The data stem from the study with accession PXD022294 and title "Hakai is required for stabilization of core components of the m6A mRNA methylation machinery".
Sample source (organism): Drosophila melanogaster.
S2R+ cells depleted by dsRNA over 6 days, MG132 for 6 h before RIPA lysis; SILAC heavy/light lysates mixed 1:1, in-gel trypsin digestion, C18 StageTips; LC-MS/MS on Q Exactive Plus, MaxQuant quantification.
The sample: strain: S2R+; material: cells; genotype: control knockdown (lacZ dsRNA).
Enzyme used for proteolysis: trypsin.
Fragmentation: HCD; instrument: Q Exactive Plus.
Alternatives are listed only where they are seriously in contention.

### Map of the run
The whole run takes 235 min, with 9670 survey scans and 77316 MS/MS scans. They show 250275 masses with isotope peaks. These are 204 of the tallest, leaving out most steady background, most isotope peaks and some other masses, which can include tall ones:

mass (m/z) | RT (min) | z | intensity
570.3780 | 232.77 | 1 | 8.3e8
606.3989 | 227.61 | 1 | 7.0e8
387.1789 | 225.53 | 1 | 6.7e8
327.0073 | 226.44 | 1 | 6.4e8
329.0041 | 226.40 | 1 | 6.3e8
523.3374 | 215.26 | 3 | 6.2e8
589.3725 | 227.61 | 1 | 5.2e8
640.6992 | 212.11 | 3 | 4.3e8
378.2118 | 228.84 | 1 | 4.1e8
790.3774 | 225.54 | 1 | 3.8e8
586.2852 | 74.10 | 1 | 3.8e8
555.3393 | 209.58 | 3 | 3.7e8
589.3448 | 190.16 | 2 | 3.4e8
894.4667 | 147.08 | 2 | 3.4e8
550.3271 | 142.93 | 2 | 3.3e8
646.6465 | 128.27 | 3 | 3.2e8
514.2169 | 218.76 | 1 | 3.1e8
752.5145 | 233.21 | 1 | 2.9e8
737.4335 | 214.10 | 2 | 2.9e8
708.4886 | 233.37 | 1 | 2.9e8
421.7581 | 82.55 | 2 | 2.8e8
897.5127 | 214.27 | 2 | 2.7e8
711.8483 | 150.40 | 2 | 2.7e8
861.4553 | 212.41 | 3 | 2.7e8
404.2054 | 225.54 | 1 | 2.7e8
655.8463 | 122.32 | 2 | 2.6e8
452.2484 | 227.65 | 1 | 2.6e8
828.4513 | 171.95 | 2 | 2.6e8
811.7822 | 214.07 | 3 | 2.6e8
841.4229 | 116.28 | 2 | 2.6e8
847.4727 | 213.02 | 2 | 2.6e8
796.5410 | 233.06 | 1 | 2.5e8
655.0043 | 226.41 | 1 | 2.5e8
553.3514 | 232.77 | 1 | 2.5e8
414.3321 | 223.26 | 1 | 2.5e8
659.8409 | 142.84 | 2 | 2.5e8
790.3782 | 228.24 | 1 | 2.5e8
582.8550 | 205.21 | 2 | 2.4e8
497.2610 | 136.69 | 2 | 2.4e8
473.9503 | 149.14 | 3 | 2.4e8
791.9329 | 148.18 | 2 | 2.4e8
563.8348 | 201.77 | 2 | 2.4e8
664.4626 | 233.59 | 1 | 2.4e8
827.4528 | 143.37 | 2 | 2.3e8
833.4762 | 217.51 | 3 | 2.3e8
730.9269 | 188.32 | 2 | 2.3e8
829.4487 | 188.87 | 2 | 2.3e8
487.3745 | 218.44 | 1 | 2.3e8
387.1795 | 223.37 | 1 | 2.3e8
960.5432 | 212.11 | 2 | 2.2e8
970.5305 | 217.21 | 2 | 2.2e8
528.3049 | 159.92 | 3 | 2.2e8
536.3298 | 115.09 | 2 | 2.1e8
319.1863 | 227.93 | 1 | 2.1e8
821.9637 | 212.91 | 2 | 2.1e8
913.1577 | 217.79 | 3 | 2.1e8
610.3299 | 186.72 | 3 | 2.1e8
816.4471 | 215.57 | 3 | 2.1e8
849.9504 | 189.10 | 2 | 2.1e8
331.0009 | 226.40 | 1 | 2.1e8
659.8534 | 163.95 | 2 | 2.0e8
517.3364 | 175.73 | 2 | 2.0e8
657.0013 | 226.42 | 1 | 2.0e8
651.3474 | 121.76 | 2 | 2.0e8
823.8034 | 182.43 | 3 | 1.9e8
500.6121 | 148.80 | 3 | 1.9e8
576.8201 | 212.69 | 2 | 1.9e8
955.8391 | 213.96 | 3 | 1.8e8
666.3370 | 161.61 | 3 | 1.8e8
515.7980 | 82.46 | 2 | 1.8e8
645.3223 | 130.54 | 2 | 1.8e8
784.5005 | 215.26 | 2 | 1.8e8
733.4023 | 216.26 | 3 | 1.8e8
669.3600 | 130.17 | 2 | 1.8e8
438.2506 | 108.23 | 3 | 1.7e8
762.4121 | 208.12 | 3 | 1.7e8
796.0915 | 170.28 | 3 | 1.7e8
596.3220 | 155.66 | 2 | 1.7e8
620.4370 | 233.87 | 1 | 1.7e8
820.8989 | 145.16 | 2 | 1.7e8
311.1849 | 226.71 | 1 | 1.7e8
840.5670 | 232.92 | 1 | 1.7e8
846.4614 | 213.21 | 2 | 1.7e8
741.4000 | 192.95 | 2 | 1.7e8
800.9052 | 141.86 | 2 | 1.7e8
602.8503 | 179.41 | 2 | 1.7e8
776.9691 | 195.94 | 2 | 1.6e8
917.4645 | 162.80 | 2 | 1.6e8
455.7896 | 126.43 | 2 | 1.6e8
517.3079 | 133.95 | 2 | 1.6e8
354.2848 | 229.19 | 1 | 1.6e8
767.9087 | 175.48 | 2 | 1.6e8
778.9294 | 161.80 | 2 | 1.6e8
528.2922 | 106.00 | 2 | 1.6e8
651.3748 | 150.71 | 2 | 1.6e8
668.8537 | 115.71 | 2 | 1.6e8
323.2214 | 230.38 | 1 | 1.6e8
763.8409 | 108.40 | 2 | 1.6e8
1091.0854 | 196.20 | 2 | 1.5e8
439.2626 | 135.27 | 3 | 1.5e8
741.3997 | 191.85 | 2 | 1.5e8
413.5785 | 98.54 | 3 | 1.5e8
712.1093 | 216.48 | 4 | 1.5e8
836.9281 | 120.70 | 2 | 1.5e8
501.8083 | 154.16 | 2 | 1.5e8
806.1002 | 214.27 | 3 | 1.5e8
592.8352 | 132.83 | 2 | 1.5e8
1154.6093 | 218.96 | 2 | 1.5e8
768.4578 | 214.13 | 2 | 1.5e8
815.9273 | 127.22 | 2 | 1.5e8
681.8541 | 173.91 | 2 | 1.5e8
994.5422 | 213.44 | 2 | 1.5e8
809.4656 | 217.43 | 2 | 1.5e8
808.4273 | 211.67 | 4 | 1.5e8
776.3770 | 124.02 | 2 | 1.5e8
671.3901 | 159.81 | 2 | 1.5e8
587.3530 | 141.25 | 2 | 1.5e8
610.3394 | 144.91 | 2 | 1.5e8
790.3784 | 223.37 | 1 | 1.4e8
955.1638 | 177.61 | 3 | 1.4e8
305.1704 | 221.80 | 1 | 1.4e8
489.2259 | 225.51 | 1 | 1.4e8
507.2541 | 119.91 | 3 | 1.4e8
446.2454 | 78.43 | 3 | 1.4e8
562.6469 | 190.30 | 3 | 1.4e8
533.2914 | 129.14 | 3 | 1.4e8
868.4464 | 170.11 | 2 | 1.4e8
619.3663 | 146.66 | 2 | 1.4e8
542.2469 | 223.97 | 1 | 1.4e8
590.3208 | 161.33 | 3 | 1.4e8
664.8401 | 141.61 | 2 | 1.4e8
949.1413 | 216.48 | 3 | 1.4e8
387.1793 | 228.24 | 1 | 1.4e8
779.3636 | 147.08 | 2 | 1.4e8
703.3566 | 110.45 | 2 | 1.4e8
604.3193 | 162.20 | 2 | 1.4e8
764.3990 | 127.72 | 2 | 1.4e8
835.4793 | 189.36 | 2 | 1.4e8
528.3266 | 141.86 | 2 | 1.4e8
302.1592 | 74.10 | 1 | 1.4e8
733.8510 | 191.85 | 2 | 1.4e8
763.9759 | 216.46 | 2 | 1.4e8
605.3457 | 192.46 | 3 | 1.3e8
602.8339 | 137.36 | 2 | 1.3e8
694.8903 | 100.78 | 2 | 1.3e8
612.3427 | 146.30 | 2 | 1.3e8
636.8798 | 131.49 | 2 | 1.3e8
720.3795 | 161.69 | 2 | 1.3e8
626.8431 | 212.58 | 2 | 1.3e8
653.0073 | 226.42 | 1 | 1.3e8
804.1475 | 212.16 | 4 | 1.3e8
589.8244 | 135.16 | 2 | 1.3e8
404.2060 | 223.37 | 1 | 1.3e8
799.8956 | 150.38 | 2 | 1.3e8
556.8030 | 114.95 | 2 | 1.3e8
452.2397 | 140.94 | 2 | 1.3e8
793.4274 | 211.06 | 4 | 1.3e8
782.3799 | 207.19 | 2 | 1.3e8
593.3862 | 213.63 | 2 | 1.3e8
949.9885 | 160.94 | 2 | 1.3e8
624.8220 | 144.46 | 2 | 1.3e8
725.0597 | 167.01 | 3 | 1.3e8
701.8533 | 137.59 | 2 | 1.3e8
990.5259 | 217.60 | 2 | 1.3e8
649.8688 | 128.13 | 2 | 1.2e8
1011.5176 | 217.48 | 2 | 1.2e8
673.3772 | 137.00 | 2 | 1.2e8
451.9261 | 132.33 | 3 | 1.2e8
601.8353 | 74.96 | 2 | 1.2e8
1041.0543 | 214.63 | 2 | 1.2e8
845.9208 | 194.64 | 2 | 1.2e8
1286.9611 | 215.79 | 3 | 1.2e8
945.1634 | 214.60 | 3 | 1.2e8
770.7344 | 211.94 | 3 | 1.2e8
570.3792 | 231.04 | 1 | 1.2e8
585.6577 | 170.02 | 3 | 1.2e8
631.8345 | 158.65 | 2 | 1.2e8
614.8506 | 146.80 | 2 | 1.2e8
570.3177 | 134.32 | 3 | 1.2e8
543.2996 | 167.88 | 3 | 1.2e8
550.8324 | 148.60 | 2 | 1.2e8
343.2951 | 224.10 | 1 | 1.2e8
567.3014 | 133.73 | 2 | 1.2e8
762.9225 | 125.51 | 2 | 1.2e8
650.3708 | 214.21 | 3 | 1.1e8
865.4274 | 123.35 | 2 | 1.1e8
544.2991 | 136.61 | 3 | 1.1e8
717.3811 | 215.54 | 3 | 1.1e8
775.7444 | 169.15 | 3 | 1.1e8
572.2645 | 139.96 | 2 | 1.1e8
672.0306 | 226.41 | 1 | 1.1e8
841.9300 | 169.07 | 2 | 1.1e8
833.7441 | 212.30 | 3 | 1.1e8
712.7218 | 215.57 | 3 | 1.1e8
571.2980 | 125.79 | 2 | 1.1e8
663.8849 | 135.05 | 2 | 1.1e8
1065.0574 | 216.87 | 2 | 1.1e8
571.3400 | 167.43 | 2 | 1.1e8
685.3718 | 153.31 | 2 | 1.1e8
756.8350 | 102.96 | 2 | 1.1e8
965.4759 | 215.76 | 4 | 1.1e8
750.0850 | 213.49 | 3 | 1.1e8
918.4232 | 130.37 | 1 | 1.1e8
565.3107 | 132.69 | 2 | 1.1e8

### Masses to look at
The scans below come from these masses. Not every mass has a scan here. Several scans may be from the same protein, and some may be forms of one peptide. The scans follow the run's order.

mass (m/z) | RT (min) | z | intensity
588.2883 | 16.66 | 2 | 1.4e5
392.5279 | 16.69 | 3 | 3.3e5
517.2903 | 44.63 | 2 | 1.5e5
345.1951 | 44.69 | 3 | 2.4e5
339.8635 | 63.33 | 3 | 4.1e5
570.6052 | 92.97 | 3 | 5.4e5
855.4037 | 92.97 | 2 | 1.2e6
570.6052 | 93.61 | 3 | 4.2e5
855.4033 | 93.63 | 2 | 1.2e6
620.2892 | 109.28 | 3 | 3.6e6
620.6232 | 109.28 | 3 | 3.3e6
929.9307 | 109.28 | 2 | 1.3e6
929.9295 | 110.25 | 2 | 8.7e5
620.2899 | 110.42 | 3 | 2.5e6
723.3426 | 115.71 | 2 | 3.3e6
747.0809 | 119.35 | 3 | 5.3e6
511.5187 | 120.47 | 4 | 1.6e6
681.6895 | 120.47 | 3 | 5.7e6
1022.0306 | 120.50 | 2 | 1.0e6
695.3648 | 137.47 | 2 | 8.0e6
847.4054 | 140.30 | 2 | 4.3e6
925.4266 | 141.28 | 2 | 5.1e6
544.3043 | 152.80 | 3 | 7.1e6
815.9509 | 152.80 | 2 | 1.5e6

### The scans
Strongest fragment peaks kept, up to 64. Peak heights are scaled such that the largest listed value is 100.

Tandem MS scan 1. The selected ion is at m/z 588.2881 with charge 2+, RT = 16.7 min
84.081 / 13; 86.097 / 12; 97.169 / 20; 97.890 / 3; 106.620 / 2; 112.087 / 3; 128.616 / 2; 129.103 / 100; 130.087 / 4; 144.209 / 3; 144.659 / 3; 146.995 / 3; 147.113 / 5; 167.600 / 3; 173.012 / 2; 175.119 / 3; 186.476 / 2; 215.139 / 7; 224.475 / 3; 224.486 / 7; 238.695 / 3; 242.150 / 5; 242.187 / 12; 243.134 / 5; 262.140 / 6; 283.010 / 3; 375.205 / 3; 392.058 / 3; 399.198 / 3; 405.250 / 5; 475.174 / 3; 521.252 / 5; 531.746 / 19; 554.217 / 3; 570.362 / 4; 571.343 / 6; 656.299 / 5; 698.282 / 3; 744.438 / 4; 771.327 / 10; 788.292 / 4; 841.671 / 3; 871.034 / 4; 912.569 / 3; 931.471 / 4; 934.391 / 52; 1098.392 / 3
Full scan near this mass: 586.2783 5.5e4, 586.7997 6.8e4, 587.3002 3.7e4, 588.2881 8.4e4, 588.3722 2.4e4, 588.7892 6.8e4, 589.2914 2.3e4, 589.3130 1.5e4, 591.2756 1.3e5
Proposed peptides:
- LKYDEQHDK [firm]
Ion assignments:
* 129.103 = y1-H2O
* 934.391 = y7
* 531.746 = y8²⁺
* 84.081 = K-NH3 immonium
* 242.187 = b2
* 86.097 = L/I immonium
* 771.327 = y6
* 262.140 = y2
* 405.250 = b3
* 656.299 = y5
* 147.113 = y1
* 130.087 = y1-NH3
* 399.198 = y3

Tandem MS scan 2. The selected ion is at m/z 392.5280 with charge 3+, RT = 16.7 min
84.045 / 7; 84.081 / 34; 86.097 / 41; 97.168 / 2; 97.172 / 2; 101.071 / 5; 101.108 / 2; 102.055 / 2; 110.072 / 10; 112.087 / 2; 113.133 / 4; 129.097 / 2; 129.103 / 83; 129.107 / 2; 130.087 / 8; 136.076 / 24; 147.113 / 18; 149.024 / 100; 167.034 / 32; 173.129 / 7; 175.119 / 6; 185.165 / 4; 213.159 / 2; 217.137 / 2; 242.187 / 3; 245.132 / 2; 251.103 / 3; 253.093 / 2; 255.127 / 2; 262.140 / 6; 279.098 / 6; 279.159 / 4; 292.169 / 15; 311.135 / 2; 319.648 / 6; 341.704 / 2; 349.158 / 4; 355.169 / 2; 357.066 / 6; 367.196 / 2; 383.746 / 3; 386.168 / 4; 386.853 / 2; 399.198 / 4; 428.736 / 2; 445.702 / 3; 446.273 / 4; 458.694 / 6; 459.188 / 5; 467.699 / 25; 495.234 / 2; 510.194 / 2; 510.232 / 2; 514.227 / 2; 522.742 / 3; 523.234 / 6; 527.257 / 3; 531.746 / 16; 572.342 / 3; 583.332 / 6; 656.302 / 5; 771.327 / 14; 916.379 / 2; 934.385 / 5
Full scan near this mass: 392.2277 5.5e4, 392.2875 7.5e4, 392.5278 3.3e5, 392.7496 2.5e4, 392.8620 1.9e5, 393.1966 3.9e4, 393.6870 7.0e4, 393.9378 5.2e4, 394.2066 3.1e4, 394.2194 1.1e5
The same neutral mass as scan 1, in a different charge state and at about the same time. Recurring here: that scan's b2, y1, y2, y3, y5, y6, y7 and y8²⁺.
Proposed peptides:
- LKYDEQHDK [firm]
Ion assignments:
* 129.103 = y1-H2O
* 86.097 = L/I immonium
* 84.081 = K-NH3 immonium
* 467.699 = y7²⁺
* 136.076 = Y immonium
* 147.113 = y1
* 531.746 = y8²⁺
* 771.327 = y6
* 110.072 = H immonium
* 130.087 = y1-NH3
* 84.045 = E-H2O immonium
* 319.648 = y5-H2O²⁺
* 458.694 = y7-H2O²⁺
* 262.140 = y2
* 523.234 = y8-NH3²⁺
* 656.302 = y5
* 934.385 = y7
* 459.188 = y7-NH3²⁺
* 101.071 = Q immonium
* 386.168 = y6²⁺
* 399.198 = y3
* 242.187 = b2
* 527.257 = y4
* 522.742 = y8-H2O²⁺
* 510.232 = y4-NH3
* 102.055 = E immonium
* 510.194 = int. DEQH
* 386.853 = prec-NH3³⁺
* 916.379 = y7-H2O
* 101.108 = K immonium
* 255.127 = y4-H2O²⁺

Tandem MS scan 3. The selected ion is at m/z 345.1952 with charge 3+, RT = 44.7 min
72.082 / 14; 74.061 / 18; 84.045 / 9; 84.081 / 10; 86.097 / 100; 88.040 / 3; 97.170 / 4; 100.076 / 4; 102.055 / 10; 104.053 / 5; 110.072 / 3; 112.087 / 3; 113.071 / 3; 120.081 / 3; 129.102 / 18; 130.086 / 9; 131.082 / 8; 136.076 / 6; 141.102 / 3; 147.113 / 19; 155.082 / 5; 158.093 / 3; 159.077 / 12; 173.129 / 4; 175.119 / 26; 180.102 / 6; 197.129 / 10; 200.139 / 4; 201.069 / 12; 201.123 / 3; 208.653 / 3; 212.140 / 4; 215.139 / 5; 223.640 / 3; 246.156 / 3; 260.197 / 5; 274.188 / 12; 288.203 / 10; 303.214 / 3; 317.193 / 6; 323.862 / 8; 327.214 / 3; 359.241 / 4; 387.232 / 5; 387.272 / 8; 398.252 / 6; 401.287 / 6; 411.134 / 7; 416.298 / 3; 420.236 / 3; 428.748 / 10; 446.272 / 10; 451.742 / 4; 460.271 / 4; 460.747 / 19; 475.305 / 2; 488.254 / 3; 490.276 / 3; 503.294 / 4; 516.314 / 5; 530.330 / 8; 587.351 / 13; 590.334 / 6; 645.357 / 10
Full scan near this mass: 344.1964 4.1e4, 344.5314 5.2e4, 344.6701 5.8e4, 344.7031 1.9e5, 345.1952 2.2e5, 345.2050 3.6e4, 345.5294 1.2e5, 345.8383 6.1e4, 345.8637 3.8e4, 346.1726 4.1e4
Proposed peptides:
- LM[+15.9949]KEELVR [firm]
Ion assignments:
* 86.097 = L/I immonium
* 175.119 = y1
* 460.747 = y7²⁺
* 72.082 = V immonium
* 274.188 = y2
* 645.357 = y5
* 428.748 = y7-CH4SO²⁺
* 84.081 = K-NH3 immonium
* 197.129 = b2-CH4SO
* 102.055 = E immonium
* 84.045 = E-H2O immonium
* 323.862 = prec-CH4SO³⁺
* 387.272 = y3
* 104.053 = M immonium
* 516.314 = y4
* 387.232 = y6²⁺
* 451.742 = y7-H2O²⁺
* 158.093 = y1-NH3
* 112.087 = R-NH3 immonium

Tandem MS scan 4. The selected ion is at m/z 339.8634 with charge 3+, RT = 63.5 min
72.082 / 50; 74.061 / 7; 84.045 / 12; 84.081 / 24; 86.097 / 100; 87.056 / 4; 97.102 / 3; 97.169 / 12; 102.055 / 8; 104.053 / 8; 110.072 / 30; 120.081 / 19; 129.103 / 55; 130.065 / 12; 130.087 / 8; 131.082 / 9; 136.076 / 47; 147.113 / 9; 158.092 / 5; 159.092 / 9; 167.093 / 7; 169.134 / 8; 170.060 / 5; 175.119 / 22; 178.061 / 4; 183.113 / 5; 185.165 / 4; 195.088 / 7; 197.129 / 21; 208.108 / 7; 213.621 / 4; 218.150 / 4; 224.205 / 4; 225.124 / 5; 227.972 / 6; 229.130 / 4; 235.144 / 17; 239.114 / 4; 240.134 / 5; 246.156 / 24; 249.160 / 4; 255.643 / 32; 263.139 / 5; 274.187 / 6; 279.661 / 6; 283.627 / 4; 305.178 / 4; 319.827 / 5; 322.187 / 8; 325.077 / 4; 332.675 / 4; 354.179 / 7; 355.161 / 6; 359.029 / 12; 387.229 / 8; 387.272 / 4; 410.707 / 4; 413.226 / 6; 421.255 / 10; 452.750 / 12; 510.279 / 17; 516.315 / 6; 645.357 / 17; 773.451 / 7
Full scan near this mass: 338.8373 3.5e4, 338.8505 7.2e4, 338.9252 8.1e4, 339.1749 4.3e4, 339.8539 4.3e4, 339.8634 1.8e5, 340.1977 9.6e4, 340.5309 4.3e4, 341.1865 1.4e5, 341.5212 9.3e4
Against scan 3, this peptide measures about 16.00 Da lighter. Recurring here: scan 3's y1, y2, y3, y4, y5 and y6²⁺. Moved by the same mass, divided by the ion's charge: scan 3's y7²⁺ to 452.750.
Proposed peptides:
- LMKEELVR [firm]
Ion assignments:
* 86.097 = L/I immonium
* 72.082 = V immonium
* 84.081 = K-NH3 immonium
* 175.119 = y1
* 645.357 = y5
* 452.750 = y7²⁺
* 84.045 = E-H2O immonium
* 102.055 = E immonium
* 387.229 = y6²⁺
* 104.053 = M immonium
* 773.451 = y6
* 274.187 = y2
* 516.315 = y4
* 413.226 = b7-H2O²⁺
* 158.092 = y1-NH3
* 387.272 = y3

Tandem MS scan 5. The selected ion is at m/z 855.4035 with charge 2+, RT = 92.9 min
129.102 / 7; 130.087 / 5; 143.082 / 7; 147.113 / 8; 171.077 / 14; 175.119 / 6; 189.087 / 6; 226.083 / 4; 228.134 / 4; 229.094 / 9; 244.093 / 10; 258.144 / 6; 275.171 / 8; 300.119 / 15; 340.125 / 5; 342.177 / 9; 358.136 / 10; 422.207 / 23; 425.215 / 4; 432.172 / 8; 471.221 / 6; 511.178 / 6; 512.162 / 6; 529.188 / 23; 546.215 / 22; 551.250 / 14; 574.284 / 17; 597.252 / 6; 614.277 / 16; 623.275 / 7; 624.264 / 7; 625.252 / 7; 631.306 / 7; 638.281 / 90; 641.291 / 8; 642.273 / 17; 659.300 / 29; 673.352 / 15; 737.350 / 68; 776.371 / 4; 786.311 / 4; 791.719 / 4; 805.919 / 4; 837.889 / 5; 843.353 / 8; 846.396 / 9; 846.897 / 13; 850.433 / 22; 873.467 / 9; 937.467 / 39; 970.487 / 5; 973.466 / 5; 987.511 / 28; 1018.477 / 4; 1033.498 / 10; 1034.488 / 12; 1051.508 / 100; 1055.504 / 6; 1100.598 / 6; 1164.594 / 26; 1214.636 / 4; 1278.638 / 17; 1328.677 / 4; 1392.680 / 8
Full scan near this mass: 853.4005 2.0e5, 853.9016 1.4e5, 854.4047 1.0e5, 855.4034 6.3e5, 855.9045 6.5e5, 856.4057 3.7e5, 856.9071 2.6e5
Proposed peptides:
- STENNINSIVSEM[+15.9949]QK [firm]
Ion assignments:
* 1051.508 = y9
* 638.281 = y5
* 737.350 = y6
* 937.467 = y8
* 659.300 = b6
* 987.511 = y9-CH4SO
* 1164.594 = y10
* 529.188 = b5-NH3
* 422.207 = y3
* 850.433 = y7
* 546.215 = b5
* 1278.638 = y11
* 642.273 = b6-NH3
* 574.284 = y10-NH3²⁺
* 673.352 = y6-CH4SO
* 300.119 = b3-H2O
* 551.250 = y4
* 171.077 = b2-H2O
* 846.897 = prec-NH3²⁺
* 1034.488 = y9-NH3
* 1033.498 = y9-H2O
* 244.093 = int. EN
* 358.136 = int. ENN
* 873.467 = y8-CH4SO
* 229.094 = int. NN
* 846.396 = prec-H2O²⁺
* 342.177 = int. NNI
* 432.172 = b4
* 147.113 = y1
* 843.353 = b8-NH3
* 1392.680 = y12
* 275.171 = y2
* 641.291 = b6-H2O
* 631.306 = y11-NH3²⁺
* 129.102 = y1-H2O
* 258.144 = y2-NH3
* 189.087 = b2
* 471.221 = int. ENNI
* 1100.598 = y10-CH4SO
* 1055.504 = b10-NH3
* 340.125 = int. ENN-H2O
* 130.087 = y1-NH3
* 973.466 = b9
* 226.083 = int. EN-H2O
* 1328.677 = y12-CH4SO
* 228.134 = int. NI
* 1214.636 = y11-CH4SO

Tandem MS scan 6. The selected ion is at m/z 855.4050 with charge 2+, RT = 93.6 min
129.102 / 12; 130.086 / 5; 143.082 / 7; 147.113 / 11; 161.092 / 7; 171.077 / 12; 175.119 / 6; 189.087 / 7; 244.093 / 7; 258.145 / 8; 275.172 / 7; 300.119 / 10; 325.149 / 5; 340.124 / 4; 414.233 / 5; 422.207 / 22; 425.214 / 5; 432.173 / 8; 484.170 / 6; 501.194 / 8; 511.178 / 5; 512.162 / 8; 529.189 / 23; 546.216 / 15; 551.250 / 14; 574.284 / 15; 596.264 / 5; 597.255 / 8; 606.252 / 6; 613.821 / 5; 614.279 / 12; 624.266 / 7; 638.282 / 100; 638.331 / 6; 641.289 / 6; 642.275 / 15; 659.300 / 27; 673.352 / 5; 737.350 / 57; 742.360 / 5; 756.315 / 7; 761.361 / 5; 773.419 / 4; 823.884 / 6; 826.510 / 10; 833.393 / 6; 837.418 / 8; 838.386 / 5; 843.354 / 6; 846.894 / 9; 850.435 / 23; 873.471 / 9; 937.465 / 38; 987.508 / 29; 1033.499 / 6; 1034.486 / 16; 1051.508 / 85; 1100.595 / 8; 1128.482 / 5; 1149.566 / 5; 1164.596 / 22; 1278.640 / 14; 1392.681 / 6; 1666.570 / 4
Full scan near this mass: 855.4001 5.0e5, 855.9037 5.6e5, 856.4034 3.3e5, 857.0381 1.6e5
Same precursor as scan 5. Shared peaks include that scan's y5, y6, y7, y8, y9, y10, y11 and y12.
Proposed peptides:
- STENNINSIVSEM[+15.9949]QK [firm]
Ion assignments:
* 638.282 = y5
* 1051.508 = y9
* 737.350 = y6
* 937.465 = y8
* 987.508 = y9-CH4SO
* 659.300 = b6
* 850.435 = y7
* 529.189 = b5-NH3
* 1164.596 = y10
* 422.207 = y3
* 1034.486 = y9-NH3
* 546.216 = b5
* 642.275 = b6-NH3
* 574.284 = y10-NH3²⁺
* 551.250 = y4
* 1278.640 = y11
* 171.077 = b2-H2O
* 129.102 = y1-H2O
* 147.113 = y1
* 300.119 = b3-H2O
* 873.471 = y8-CH4SO
* 846.894 = prec-NH3²⁺
* 258.145 = y2-NH3
* 432.173 = b4
* 1100.595 = y10-CH4SO
* 275.172 = y2
* 756.315 = b7-NH3
* 189.087 = b2
* 161.092 = a2
* 244.093 = int. EN
* 843.354 = b8-NH3
* 641.289 = b6-H2O
* 1033.499 = y9-H2O
* 1392.681 = y12
* 673.352 = y6-CH4SO
* 761.361 = y13²⁺
* 130.086 = y1-NH3
* 414.233 = int. NSIV

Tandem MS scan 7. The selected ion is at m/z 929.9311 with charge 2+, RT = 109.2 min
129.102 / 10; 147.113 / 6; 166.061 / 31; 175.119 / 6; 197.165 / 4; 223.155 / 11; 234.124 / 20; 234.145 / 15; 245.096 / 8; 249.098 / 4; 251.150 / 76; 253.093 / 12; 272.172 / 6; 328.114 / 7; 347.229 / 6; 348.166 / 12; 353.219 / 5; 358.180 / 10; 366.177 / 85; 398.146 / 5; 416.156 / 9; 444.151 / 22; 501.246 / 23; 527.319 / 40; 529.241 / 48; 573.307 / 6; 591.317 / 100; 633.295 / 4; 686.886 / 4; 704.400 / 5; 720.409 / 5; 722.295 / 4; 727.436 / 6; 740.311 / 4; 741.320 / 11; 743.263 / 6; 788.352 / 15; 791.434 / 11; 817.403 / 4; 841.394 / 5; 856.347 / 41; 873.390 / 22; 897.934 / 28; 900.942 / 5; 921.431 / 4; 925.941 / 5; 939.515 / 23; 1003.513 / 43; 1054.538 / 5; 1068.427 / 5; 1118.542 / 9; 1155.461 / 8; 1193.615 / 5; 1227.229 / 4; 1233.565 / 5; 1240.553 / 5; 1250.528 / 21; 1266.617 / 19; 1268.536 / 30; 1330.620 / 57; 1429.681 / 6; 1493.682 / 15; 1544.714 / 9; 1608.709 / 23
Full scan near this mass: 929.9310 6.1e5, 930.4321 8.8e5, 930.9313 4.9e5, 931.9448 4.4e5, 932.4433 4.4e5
Proposed peptides:
- IHDYPDDPDSIPM[+15.9949]ISK [firm]
Ion assignments:
* 591.317 = y5
* 366.177 = b3
* 251.150 = b2
* 1330.620 = y12
* 529.241 = b4
* 1003.513 = y9
* 856.347 = b7
* 527.319 = y5-CH4SO
* 1268.536 = b11
* 897.934 = prec-CH4SO²⁺
* 501.246 = a4
* 939.515 = y9-CH4SO
* 1608.709 = y14
* 873.390 = y15²⁺
* 1250.528 = b11-H2O
* 1266.617 = y12-CH4SO
* 1493.682 = y13
* 234.145 = y2
* 348.166 = b3-H2O
* 253.093 = int. HD
* 223.155 = a2
* 791.434 = y7
* 741.320 = b6
* 129.102 = y1-H2O
* 358.180 = int. IPM[+15.9949]
* 1544.714 = y14-CH4SO
* 1118.542 = y10
* 416.156 = int. HDY
* 1155.461 = b10
* 245.096 = int. PM[+15.9949]
* 328.114 = int. PDD
* 1429.681 = y13-CH4SO
* 147.113 = y1
* 347.229 = y3
* 573.307 = y5-H2O
* 727.436 = y7-CH4SO
* 1068.427 = b9
* 1233.565 = y11
* 841.394 = y15-CH4SO²⁺
* 1240.553 = a11
* 704.400 = y6
* 1054.538 = y10-CH4SO

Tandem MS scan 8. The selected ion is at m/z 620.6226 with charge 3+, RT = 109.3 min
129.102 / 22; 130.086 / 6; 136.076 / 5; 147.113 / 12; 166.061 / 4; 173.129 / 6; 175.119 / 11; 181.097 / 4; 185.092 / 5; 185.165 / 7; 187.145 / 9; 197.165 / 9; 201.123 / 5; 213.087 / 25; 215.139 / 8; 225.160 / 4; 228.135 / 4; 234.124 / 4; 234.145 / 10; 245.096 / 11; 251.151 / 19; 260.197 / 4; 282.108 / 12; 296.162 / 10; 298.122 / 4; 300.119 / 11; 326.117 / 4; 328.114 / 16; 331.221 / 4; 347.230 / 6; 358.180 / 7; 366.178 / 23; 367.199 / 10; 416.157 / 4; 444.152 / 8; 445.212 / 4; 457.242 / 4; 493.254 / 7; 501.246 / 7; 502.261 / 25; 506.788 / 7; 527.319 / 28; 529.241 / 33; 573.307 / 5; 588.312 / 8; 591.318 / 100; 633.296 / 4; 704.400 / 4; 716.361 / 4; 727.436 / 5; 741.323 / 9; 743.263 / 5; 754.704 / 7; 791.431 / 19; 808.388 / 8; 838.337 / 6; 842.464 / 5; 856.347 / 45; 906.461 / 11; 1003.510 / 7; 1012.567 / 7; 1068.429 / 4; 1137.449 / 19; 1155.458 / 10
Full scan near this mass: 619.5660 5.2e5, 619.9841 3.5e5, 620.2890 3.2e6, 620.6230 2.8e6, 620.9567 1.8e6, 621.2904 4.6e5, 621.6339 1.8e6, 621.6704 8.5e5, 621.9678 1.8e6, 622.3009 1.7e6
Proposed peptides:
- IHDYPDDPDSIPM[+15.9949]ISK picked at isotope +1 [firm]
Ion assignments:
* 591.318 = y5
* 856.347 = b7
* 529.241 = b4
* 527.319 = y5-CH4SO
* 502.261 = y9²⁺
* 213.087 = int. PD
* 366.178 = b3
* 129.102 = y1-H2O
* 251.151 = b2
* 1137.449 = b10-H2O
* 791.431 = y7
* 328.114 = int. PDD
* 282.108 = int. PDS-H2O
* 147.113 = y1
* 906.461 = y8
* 245.096 = int. PM[+15.9949]
* 300.119 = int. PDS
* 234.145 = y2
* 296.162 = y5²⁺
* 1155.458 = b10
* 741.323 = b6
* 1003.510 = y9
* 493.254 = y9-H2O²⁺
* 501.246 = a4
* 358.180 = int. IPM[+15.9949]
* 347.230 = y3
* 130.086 = y1-NH3
* 173.129 = int. SI-CO
* 838.337 = b7-H2O
* 727.436 = y7-CH4SO
* 185.092 = int. PD-CO
* 573.307 = y5-H2O
* 136.076 = Y immonium
* 842.464 = y8-CH4SO
* 201.123 = int. SI
* 445.212 = int. SIPM[+15.9949]
* 704.400 = y6
* 416.157 = int. HDY
* 1068.429 = b9

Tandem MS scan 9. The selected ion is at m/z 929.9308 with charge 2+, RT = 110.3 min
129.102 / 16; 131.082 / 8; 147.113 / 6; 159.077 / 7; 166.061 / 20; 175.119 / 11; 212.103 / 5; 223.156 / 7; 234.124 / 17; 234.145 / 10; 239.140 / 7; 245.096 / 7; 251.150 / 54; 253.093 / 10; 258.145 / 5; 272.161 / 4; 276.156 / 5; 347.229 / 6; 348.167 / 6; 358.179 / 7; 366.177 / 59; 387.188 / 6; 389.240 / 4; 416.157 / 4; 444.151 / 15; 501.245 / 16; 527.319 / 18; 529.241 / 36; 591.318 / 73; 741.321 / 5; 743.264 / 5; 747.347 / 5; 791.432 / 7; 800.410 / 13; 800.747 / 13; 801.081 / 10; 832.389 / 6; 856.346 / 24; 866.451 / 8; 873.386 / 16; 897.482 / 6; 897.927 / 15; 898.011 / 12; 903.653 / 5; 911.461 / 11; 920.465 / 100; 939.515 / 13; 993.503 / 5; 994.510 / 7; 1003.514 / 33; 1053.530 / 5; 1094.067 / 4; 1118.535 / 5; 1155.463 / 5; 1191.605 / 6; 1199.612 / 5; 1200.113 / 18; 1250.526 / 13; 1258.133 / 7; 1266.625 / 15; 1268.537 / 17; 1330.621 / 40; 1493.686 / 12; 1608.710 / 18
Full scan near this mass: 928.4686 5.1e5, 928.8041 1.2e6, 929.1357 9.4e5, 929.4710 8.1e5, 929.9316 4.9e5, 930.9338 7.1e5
The same precursor as scan 7. Shared peaks include that scan's y5, y7, y9, y10, y12, y13, y14 and y15²⁺.
Proposed peptides:
- IHDYPDDPDSIPM[+15.9949]ISK [firm]
Ion assignments:
* 591.318 = y5
* 366.177 = b3
* 251.150 = b2
* 1330.621 = y12
* 529.241 = b4
* 1003.514 = y9
* 856.346 = b7
* 527.319 = y5-CH4SO
* 1608.710 = y14
* 1268.537 = b11
* 129.102 = y1-H2O
* 501.245 = a4
* 873.386 = y15²⁺
* 1266.625 = y12-CH4SO
* 897.927 = prec-CH4SO²⁺
* 939.515 = y9-CH4SO
* 1250.526 = b11-H2O
* 1493.686 = y13
* 253.093 = int. HD
* 234.145 = y2
* 223.156 = a2
* 791.432 = y7
* 358.179 = int. IPM[+15.9949]
* 245.096 = int. PM[+15.9949]
* 347.229 = y3
* 147.113 = y1
* 348.167 = b3-H2O
* 747.347 = y13²⁺
* 741.321 = b6
* 1155.463 = b10
* 1118.535 = y10
* 416.157 = int. HDY

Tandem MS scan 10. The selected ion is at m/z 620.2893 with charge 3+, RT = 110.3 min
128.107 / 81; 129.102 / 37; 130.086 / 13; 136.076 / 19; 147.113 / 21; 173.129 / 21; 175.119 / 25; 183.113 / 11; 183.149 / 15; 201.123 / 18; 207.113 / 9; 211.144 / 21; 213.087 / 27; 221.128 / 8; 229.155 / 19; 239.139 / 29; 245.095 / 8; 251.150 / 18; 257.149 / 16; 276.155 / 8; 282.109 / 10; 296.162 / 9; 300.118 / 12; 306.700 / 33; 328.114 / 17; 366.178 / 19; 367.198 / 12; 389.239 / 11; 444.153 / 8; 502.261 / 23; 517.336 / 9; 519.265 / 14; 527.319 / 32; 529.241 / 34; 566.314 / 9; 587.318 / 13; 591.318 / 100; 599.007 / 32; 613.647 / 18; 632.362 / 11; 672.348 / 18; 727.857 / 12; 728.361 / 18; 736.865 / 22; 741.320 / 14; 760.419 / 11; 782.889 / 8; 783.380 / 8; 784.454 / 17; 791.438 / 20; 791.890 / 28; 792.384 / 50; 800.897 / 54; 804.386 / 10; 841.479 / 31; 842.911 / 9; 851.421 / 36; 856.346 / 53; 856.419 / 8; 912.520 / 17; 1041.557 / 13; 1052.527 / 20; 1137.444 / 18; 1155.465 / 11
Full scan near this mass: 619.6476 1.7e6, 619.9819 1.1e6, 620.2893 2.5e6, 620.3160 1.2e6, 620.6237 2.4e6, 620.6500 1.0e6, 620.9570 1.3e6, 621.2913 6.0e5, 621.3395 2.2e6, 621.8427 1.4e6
The same neutral mass as scan 9, at another charge and at about the same time. Recurring here: that scan's b3, b4, b6, b7, b10, y1, y5 and y7.
Proposed peptides:
- IHDYPDDPDSIPM[+15.9949]ISK [firm]
Ion assignments:
* 591.318 = y5
* 856.346 = b7
* 129.102 = y1-H2O
* 529.241 = b4
* 527.319 = y5-CH4SO
* 502.261 = y9²⁺
* 147.113 = y1
* 791.438 = y7
* 136.076 = Y immonium
* 366.178 = b3
* 1137.444 = b10-H2O
* 251.150 = b2
* 328.114 = int. PDD
* 741.320 = b6
* 130.086 = y1-NH3
* 300.118 = int. PDS
* 1155.465 = b10
* 282.109 = int. PDS-H2O
* 296.162 = y5²⁺

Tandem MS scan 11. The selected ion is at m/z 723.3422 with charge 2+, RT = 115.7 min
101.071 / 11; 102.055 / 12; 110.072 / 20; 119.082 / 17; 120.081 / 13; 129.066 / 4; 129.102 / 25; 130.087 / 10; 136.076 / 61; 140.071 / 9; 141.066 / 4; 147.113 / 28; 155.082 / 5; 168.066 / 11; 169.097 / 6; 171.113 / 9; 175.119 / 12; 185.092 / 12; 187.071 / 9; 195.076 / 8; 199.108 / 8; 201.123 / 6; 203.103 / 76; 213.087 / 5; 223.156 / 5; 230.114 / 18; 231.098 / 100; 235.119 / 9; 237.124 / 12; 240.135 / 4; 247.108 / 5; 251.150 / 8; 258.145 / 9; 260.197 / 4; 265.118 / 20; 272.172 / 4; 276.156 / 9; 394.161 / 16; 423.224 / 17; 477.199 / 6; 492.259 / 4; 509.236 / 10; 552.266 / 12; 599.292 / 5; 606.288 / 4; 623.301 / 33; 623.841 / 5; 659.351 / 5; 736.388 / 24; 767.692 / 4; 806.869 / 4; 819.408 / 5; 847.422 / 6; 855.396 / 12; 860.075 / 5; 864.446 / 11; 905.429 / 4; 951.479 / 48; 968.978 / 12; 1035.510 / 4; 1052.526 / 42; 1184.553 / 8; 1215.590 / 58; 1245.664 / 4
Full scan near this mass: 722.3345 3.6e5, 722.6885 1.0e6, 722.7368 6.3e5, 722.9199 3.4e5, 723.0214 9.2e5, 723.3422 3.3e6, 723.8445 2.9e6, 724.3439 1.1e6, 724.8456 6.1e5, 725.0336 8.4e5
Proposed peptides:
- TEYTSQIAEFEK [firm]
Ion assignments:
* 231.098 = b2
* 203.103 = a2
* 136.076 = Y immonium
* 1215.590 = y10
* 951.479 = y8
* 1052.526 = y9
* 623.301 = y5
* 147.113 = y1
* 129.102 = y1-H2O
* 736.388 = y6
* 265.118 = int. YT
* 423.224 = y3
* 394.161 = b3
* 120.081 = F immonium
* 237.124 = int. YT-CO
* 552.266 = y4
* 102.055 = E immonium
* 101.071 = Q immonium
* 864.446 = y7
* 130.087 = y1-NH3
* 276.156 = y2
* 258.145 = y2-H2O
* 847.422 = y7-NH3
* 477.199 = b4-H2O
* 213.087 = b2-H2O
* 599.292 = y10-H2O²⁺
* 247.108 = int. YT-H2O
* 1035.510 = y9-NH3

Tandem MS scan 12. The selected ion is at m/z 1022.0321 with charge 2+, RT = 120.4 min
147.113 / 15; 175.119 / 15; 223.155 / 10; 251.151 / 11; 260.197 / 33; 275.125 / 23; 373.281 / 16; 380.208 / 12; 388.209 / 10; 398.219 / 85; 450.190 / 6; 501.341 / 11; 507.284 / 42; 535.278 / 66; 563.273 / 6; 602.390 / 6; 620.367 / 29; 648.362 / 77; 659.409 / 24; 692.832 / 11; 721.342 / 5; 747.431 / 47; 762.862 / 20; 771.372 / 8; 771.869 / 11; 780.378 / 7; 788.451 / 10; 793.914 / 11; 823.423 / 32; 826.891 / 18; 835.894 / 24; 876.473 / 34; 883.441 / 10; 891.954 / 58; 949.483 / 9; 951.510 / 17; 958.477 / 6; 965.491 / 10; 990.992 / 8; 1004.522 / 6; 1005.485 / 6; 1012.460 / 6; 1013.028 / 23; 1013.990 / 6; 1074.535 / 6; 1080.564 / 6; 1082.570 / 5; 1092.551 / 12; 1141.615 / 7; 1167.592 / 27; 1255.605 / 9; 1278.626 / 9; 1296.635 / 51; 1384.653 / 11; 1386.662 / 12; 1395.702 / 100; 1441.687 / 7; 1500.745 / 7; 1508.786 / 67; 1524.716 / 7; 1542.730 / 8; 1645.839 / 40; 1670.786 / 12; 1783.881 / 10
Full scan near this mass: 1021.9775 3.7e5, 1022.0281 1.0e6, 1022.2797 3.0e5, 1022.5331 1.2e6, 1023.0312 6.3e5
Proposed peptides:
- LFHHIVESEYEGTQILK [firm]
Ion assignments:
* 1395.702 = y12
* 398.219 = b3
* 648.362 = b5
* 1508.786 = y13
* 535.278 = b4
* 891.954 = y15²⁺
* 1296.635 = y11
* 747.431 = b6
* 507.284 = a4
* 1645.839 = y14
* 876.473 = b7
* 260.197 = y2
* 823.423 = y14²⁺
* 620.367 = a5
* 1167.592 = y10
* 835.894 = b14²⁺
* 659.409 = y6
* 275.125 = int. HH
* 1013.028 = prec-H2O²⁺
* 762.862 = b13-H2O²⁺
* 826.891 = b14-H2O²⁺
* 951.510 = y8
* 373.281 = y3
* 147.113 = y1
* 380.208 = b3-H2O
* 1670.786 = b14
* 1092.551 = b9
* 771.869 = b13²⁺
* 692.832 = b11²⁺
* 1384.653 = b11
* 251.151 = int. HI
* 501.341 = y4
* 788.451 = y7
* 965.491 = y16²⁺
* 388.209 = int. HHI
* 883.441 = b15-H2O²⁺
* 1783.881 = b15
* 223.155 = int. HI-CO
* 1255.605 = b10
* 1278.626 = y11-H2O
* 1542.730 = b13
* 1441.687 = b12
* 1524.716 = b13-H2O
* 1080.564 = y9
* 1074.535 = b9-H2O
* 602.390 = y5
* 721.342 = b12²⁺

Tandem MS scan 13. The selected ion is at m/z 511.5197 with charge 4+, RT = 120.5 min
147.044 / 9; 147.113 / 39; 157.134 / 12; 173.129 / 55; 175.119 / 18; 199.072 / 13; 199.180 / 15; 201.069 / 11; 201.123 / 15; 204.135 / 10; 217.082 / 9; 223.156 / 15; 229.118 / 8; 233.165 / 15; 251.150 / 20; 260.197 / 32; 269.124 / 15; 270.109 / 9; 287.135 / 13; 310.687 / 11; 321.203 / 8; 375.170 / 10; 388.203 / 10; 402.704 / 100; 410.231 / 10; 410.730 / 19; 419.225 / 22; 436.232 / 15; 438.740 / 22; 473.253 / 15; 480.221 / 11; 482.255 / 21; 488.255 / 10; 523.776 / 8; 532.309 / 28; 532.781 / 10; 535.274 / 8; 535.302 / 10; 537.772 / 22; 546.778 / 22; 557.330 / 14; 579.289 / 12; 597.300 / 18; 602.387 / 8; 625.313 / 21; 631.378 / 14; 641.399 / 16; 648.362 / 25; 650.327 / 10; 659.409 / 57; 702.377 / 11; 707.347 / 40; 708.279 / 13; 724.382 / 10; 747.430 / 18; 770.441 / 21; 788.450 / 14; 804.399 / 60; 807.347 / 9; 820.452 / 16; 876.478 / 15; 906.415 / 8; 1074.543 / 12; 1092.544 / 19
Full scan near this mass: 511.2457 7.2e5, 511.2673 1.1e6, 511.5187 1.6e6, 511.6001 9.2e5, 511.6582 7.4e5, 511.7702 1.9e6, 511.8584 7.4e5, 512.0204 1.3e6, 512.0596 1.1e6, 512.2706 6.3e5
Same neutral mass as scan 12, in a different charge state and at about the same time. The peaks in common include that scan's b6, b7, b9, y1, y2, y5, y6 and y7.
Proposed peptides:
- LFHHIVESEYEGTQILK [firm]
Ion assignments:
* 659.409 = y6
* 147.113 = y1
* 260.197 = y2
* 648.362 = b5
* 438.740 = b7²⁺
* 537.772 = b9-H2O²⁺
* 546.778 = b9²⁺
* 482.255 = b8²⁺
* 770.441 = y7-H2O
* 1092.544 = b9
* 747.430 = b6
* 641.399 = y6-H2O
* 233.165 = a2
* 473.253 = b8-H2O²⁺
* 269.124 = int. GTQ-H2O
* 876.478 = b7
* 788.450 = y7
* 287.135 = int. GTQ
* 1074.543 = b9-H2O
* 602.387 = y5
* 535.274 = b4
* 321.203 = y6-H2O²⁺

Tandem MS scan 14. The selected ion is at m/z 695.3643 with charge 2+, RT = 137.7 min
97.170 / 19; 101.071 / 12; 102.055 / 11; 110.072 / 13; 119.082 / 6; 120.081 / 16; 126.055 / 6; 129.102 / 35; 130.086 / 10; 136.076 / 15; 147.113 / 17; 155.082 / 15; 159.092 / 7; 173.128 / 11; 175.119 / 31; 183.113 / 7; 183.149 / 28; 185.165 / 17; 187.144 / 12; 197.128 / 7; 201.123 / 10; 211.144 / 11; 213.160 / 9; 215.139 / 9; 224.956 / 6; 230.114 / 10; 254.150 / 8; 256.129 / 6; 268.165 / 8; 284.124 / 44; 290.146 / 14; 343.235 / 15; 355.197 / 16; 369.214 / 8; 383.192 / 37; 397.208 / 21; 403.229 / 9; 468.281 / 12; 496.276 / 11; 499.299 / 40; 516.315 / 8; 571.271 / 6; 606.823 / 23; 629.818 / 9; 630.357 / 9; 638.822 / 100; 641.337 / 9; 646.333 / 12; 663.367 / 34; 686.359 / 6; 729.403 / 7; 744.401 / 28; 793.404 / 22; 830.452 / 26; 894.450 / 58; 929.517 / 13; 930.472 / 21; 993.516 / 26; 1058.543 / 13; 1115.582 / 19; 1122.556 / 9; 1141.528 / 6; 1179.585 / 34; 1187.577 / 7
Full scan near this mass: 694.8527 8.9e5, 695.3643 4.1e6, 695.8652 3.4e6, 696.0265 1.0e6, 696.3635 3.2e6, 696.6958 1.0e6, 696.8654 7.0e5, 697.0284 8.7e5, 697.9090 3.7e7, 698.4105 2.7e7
Proposed peptides:
- LPGEVTFM[+15.9949]PLNR [firm]
Ion assignments:
* 638.822 = y11²⁺
* 894.450 = y7
* 284.124 = int. PGE
* 499.299 = y4
* 383.192 = int. PGEV
* 1179.585 = y10
* 663.367 = prec-CH4SO²⁺
* 175.119 = y1
* 183.149 = a2
* 993.516 = y8
* 830.452 = y7-CH4SO
* 606.823 = y11-CH4SO²⁺
* 793.404 = y6
* 397.208 = b4
* 1115.582 = y10-CH4SO
* 120.081 = F immonium
* 155.082 = int. PG
* 929.517 = y8-CH4SO
* 646.333 = y5
* 468.281 = a5
* 211.144 = b2
* 496.276 = b5
* 173.128 = int. VT-CO
* 102.055 = E immonium
* 201.123 = int. VT
* 1122.556 = y9
* 629.818 = y11-H2O²⁺
* 369.214 = a4
* 268.165 = b3
* 729.403 = y6-CH4SO
* 183.113 = int. VT-H2O
* 686.359 = prec-H2O²⁺

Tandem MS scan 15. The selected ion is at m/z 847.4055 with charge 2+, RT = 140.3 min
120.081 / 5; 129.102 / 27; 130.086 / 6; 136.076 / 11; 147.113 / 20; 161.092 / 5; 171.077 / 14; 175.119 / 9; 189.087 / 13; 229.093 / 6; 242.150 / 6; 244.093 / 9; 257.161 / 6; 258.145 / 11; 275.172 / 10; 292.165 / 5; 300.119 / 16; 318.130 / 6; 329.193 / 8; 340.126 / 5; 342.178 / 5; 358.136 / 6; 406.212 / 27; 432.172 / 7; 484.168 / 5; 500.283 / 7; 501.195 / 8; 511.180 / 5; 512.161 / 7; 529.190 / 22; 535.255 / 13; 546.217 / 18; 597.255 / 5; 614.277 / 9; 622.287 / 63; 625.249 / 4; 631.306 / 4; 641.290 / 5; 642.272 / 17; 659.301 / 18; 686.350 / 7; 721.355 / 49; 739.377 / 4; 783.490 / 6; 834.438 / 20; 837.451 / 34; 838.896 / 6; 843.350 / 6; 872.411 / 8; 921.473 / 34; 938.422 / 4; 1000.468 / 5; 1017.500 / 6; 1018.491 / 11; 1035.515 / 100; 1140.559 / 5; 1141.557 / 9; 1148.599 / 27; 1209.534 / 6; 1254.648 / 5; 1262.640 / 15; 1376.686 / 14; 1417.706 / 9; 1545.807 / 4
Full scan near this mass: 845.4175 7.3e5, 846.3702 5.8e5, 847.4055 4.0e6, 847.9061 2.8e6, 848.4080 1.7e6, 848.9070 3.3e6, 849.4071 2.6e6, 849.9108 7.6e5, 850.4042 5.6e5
Relative to scan 5, this peptide measures about 16.00 Da lighter. Shared peaks include that scan's b2, b4, b5, b6, y1 and y2. Shifted by that mass: scan 5's y3 to 406.212, y4 to 535.255, y5 to 622.287, y6 to 721.355, y7 to 834.438.
Proposed peptides:
- STENNINSIVSEMQK [firm]
Ion assignments:
* 1035.515 = y9
* 622.287 = y5
* 721.355 = y6
* 921.473 = y8
* 406.212 = y3
* 1148.599 = y10
* 129.102 = y1-H2O
* 529.190 = b5-NH3
* 834.438 = y7
* 147.113 = y1
* 546.217 = b5
* 659.301 = b6
* 642.272 = b6-NH3
* 300.119 = b3-H2O
* 1262.640 = y11
* 1376.686 = y12
* 171.077 = b2-H2O
* 535.255 = y4
* 189.087 = b2
* 1018.491 = y9-NH3
* 258.145 = y2-NH3
* 275.172 = y2
* 244.093 = int. EN
* 1141.557 = b11-H2O
* 432.172 = b4
* 838.896 = prec-NH3²⁺
* 1017.500 = y9-H2O
* 257.161 = y2-H2O
* 130.086 = y1-NH3
* 229.093 = int. NN
* 843.350 = b8-NH3
* 358.136 = int. ENN
* 318.130 = b3
* 342.178 = int. NNI
* 161.092 = a2
* 340.126 = int. ENN-H2O
* 641.290 = b6-H2O
* 631.306 = a6

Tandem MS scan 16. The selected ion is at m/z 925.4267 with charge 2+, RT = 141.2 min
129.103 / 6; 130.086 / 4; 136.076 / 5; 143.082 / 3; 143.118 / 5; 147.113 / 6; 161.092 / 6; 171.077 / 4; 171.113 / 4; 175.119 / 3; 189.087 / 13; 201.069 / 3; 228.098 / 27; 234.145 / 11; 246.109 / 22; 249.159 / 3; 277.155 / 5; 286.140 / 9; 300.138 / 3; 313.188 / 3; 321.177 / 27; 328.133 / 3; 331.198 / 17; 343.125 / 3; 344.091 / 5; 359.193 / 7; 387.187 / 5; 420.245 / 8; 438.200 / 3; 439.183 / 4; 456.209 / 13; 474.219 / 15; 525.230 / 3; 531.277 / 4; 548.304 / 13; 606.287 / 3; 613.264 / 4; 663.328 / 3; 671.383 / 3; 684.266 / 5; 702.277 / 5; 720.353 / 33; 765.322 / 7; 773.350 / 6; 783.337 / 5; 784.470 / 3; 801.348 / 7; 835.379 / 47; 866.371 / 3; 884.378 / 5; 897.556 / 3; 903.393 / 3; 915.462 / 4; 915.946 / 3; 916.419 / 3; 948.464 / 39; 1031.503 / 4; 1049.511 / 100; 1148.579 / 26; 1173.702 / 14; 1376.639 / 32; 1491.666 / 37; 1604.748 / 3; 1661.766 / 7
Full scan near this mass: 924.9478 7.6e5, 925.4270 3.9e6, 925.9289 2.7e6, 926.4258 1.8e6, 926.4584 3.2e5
Proposed peptides:
- STGLDC[+125.0477]VTLDGDQVSSK [firm]
Ion assignments:
* 1049.511 = y10
* 835.379 = y8
* 948.464 = y9
* 1491.666 = y13
* 720.353 = y7
* 1376.639 = y12
* 321.177 = y3
* 228.098 = b3-H2O
* 1148.579 = y11
* 246.109 = b3
* 331.198 = a4
* 474.219 = b5
* 548.304 = y5
* 189.087 = b2
* 456.209 = b5-H2O
* 234.145 = y2
* 286.140 = int. GLD
* 420.245 = y4
* 359.193 = b4
* 801.348 = b7
* 1661.766 = y15
* 129.103 = y1-H2O
* 773.350 = a7
* 161.092 = a2
* 147.113 = y1
* 684.266 = b6-H2O
* 783.337 = b7-H2O
* 143.118 = int. GL-CO
* 387.187 = int. TGLD
* 344.091 = int. DC[+125.0477]
* 884.378 = b8-H2O
* 702.277 = b6
* 1031.503 = y10-H2O
* 130.086 = y1-NH3
* 531.277 = y5-NH3
* 171.077 = b2-H2O
* 171.113 = int. GL
* 1604.748 = y14
* 663.328 = y6
* 916.419 = prec-H2O²⁺
* 328.133 = int. C[+125.0477]V
* 300.138 = int. C[+125.0477]V-CO

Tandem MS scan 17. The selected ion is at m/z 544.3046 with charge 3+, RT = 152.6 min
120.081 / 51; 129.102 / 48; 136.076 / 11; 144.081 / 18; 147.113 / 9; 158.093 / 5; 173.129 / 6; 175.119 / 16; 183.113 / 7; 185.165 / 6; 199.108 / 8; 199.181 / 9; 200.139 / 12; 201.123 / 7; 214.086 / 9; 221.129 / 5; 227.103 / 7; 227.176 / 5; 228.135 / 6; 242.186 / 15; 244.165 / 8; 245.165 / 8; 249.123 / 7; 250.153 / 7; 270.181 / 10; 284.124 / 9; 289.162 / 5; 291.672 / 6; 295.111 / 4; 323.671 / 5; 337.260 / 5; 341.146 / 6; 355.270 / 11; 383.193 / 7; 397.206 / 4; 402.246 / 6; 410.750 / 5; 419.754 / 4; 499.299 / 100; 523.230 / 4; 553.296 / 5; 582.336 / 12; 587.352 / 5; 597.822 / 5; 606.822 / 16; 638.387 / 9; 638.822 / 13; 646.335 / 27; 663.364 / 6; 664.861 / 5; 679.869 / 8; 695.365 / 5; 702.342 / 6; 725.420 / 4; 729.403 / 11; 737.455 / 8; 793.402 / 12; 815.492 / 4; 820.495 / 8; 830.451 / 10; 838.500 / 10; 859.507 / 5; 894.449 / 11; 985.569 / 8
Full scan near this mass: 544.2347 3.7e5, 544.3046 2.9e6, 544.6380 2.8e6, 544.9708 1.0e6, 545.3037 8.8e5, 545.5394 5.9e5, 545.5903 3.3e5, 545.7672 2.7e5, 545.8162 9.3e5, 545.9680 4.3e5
Compared with scan 14, this peptide measures about 241.18 Da heavier. The peaks in common include scan 14's y1, y4, y5, y6, y7 and y11²⁺. Shifted by that mass: that scan's b4 to 638.387 (b6 here), b5 to 737.455 (b7 here).
Proposed peptides:
- LKLPGEVTFM[+15.9949]PLNR [firm]
Ion assignments:
* 499.299 = y4
* 120.081 = F immonium
* 646.335 = y5
* 606.822 = b11-NH3²⁺
* 175.119 = y1
* 242.186 = b2
* 638.822 = y11²⁺
* 582.336 = y5-CH4SO
* 793.402 = y6
* 200.139 = int. LN-CO
* 894.449 = y7
* 729.403 = y6-CH4SO
* 355.270 = b3
* 838.500 = b8
* 830.451 = y7-CH4SO
* 284.124 = int. PGE
* 638.387 = b6
* 985.569 = b9
* 820.495 = b8-H2O
* 737.455 = b7
* 250.153 = y4²⁺
* 383.193 = int. PGEV
* 249.123 = int. TF
* 201.123 = int. VT
* 183.113 = int. VT-H2O
* 173.129 = int. VT-CO
* 402.246 = y3
* 228.135 = int. LN
* 663.364 = b12-NH3²⁺
* 291.672 = y5-CH4SO²⁺
* 695.365 = y12²⁺
* 221.129 = int. TF-CO
* 158.093 = y1-NH3
* 323.671 = y5²⁺
* 337.260 = b3-H2O
* 410.750 = b8-H2O²⁺
* 289.162 = y2
* 397.206 = y6²⁺
* 295.111 = int. FM[+15.9949]
* 419.754 = b8²⁺

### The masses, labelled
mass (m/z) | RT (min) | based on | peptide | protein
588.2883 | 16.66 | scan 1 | LKYDEQHDK | SMC3
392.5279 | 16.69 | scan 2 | LKYDEQHDK | SMC3
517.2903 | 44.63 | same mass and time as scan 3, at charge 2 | LM[+15.9949]KEELVR | SMC3
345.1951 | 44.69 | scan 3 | LM[+15.9949]KEELVR | SMC3
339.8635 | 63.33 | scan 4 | LMKEELVR | SMC3
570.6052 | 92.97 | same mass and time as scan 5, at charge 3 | STENNINSIVSEM[+15.9949]QK | SMC3
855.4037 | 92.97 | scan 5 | STENNINSIVSEM[+15.9949]QK | SMC3
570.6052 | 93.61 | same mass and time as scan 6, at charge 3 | STENNINSIVSEM[+15.9949]QK | SMC3
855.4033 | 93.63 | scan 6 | STENNINSIVSEM[+15.9949]QK | SMC3
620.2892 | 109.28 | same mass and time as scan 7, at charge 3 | IHDYPDDPDSIPM[+15.9949]ISK | SMC3
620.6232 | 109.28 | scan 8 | IHDYPDDPDSIPM[+15.9949]ISK picked at isotope +1 | SMC3
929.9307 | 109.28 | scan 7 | IHDYPDDPDSIPM[+15.9949]ISK | SMC3
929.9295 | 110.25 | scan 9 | IHDYPDDPDSIPM[+15.9949]ISK | SMC3
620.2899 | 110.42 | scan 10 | IHDYPDDPDSIPM[+15.9949]ISK | SMC3
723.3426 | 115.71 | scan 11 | TEYTSQIAEFEK | SMC3
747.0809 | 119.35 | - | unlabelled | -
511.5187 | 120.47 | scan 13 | LFHHIVESEYEGTQILK | SMC3
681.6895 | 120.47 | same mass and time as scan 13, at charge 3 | LFHHIVESEYEGTQILK | SMC3
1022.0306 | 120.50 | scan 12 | LFHHIVESEYEGTQILK | SMC3
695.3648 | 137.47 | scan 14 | LPGEVTFM[+15.9949]PLNR | SMC3
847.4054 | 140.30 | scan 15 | STENNINSIVSEMQK | SMC3
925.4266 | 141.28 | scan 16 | STGLDC[+125.0477]VTLDGDQVSSK | SMC3
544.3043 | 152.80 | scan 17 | LKLPGEVTFM[+15.9949]PLNR | SMC3
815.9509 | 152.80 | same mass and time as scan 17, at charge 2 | LKLPGEVTFM[+15.9949]PLNR | SMC3

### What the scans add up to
- Scans 1, 2, 3, 4, 5, 6, 7, 8, 9, 10, 11, 12, 13, 14, 15, 16 and 17: 9 peptides of Structural maintenance of chromosomes protein (SMC3, Q24098). These scans cover residues 590-606, 611-624, 629-653, 677-693, 715-726, 737-751 and 772-779 of its 1231 residues.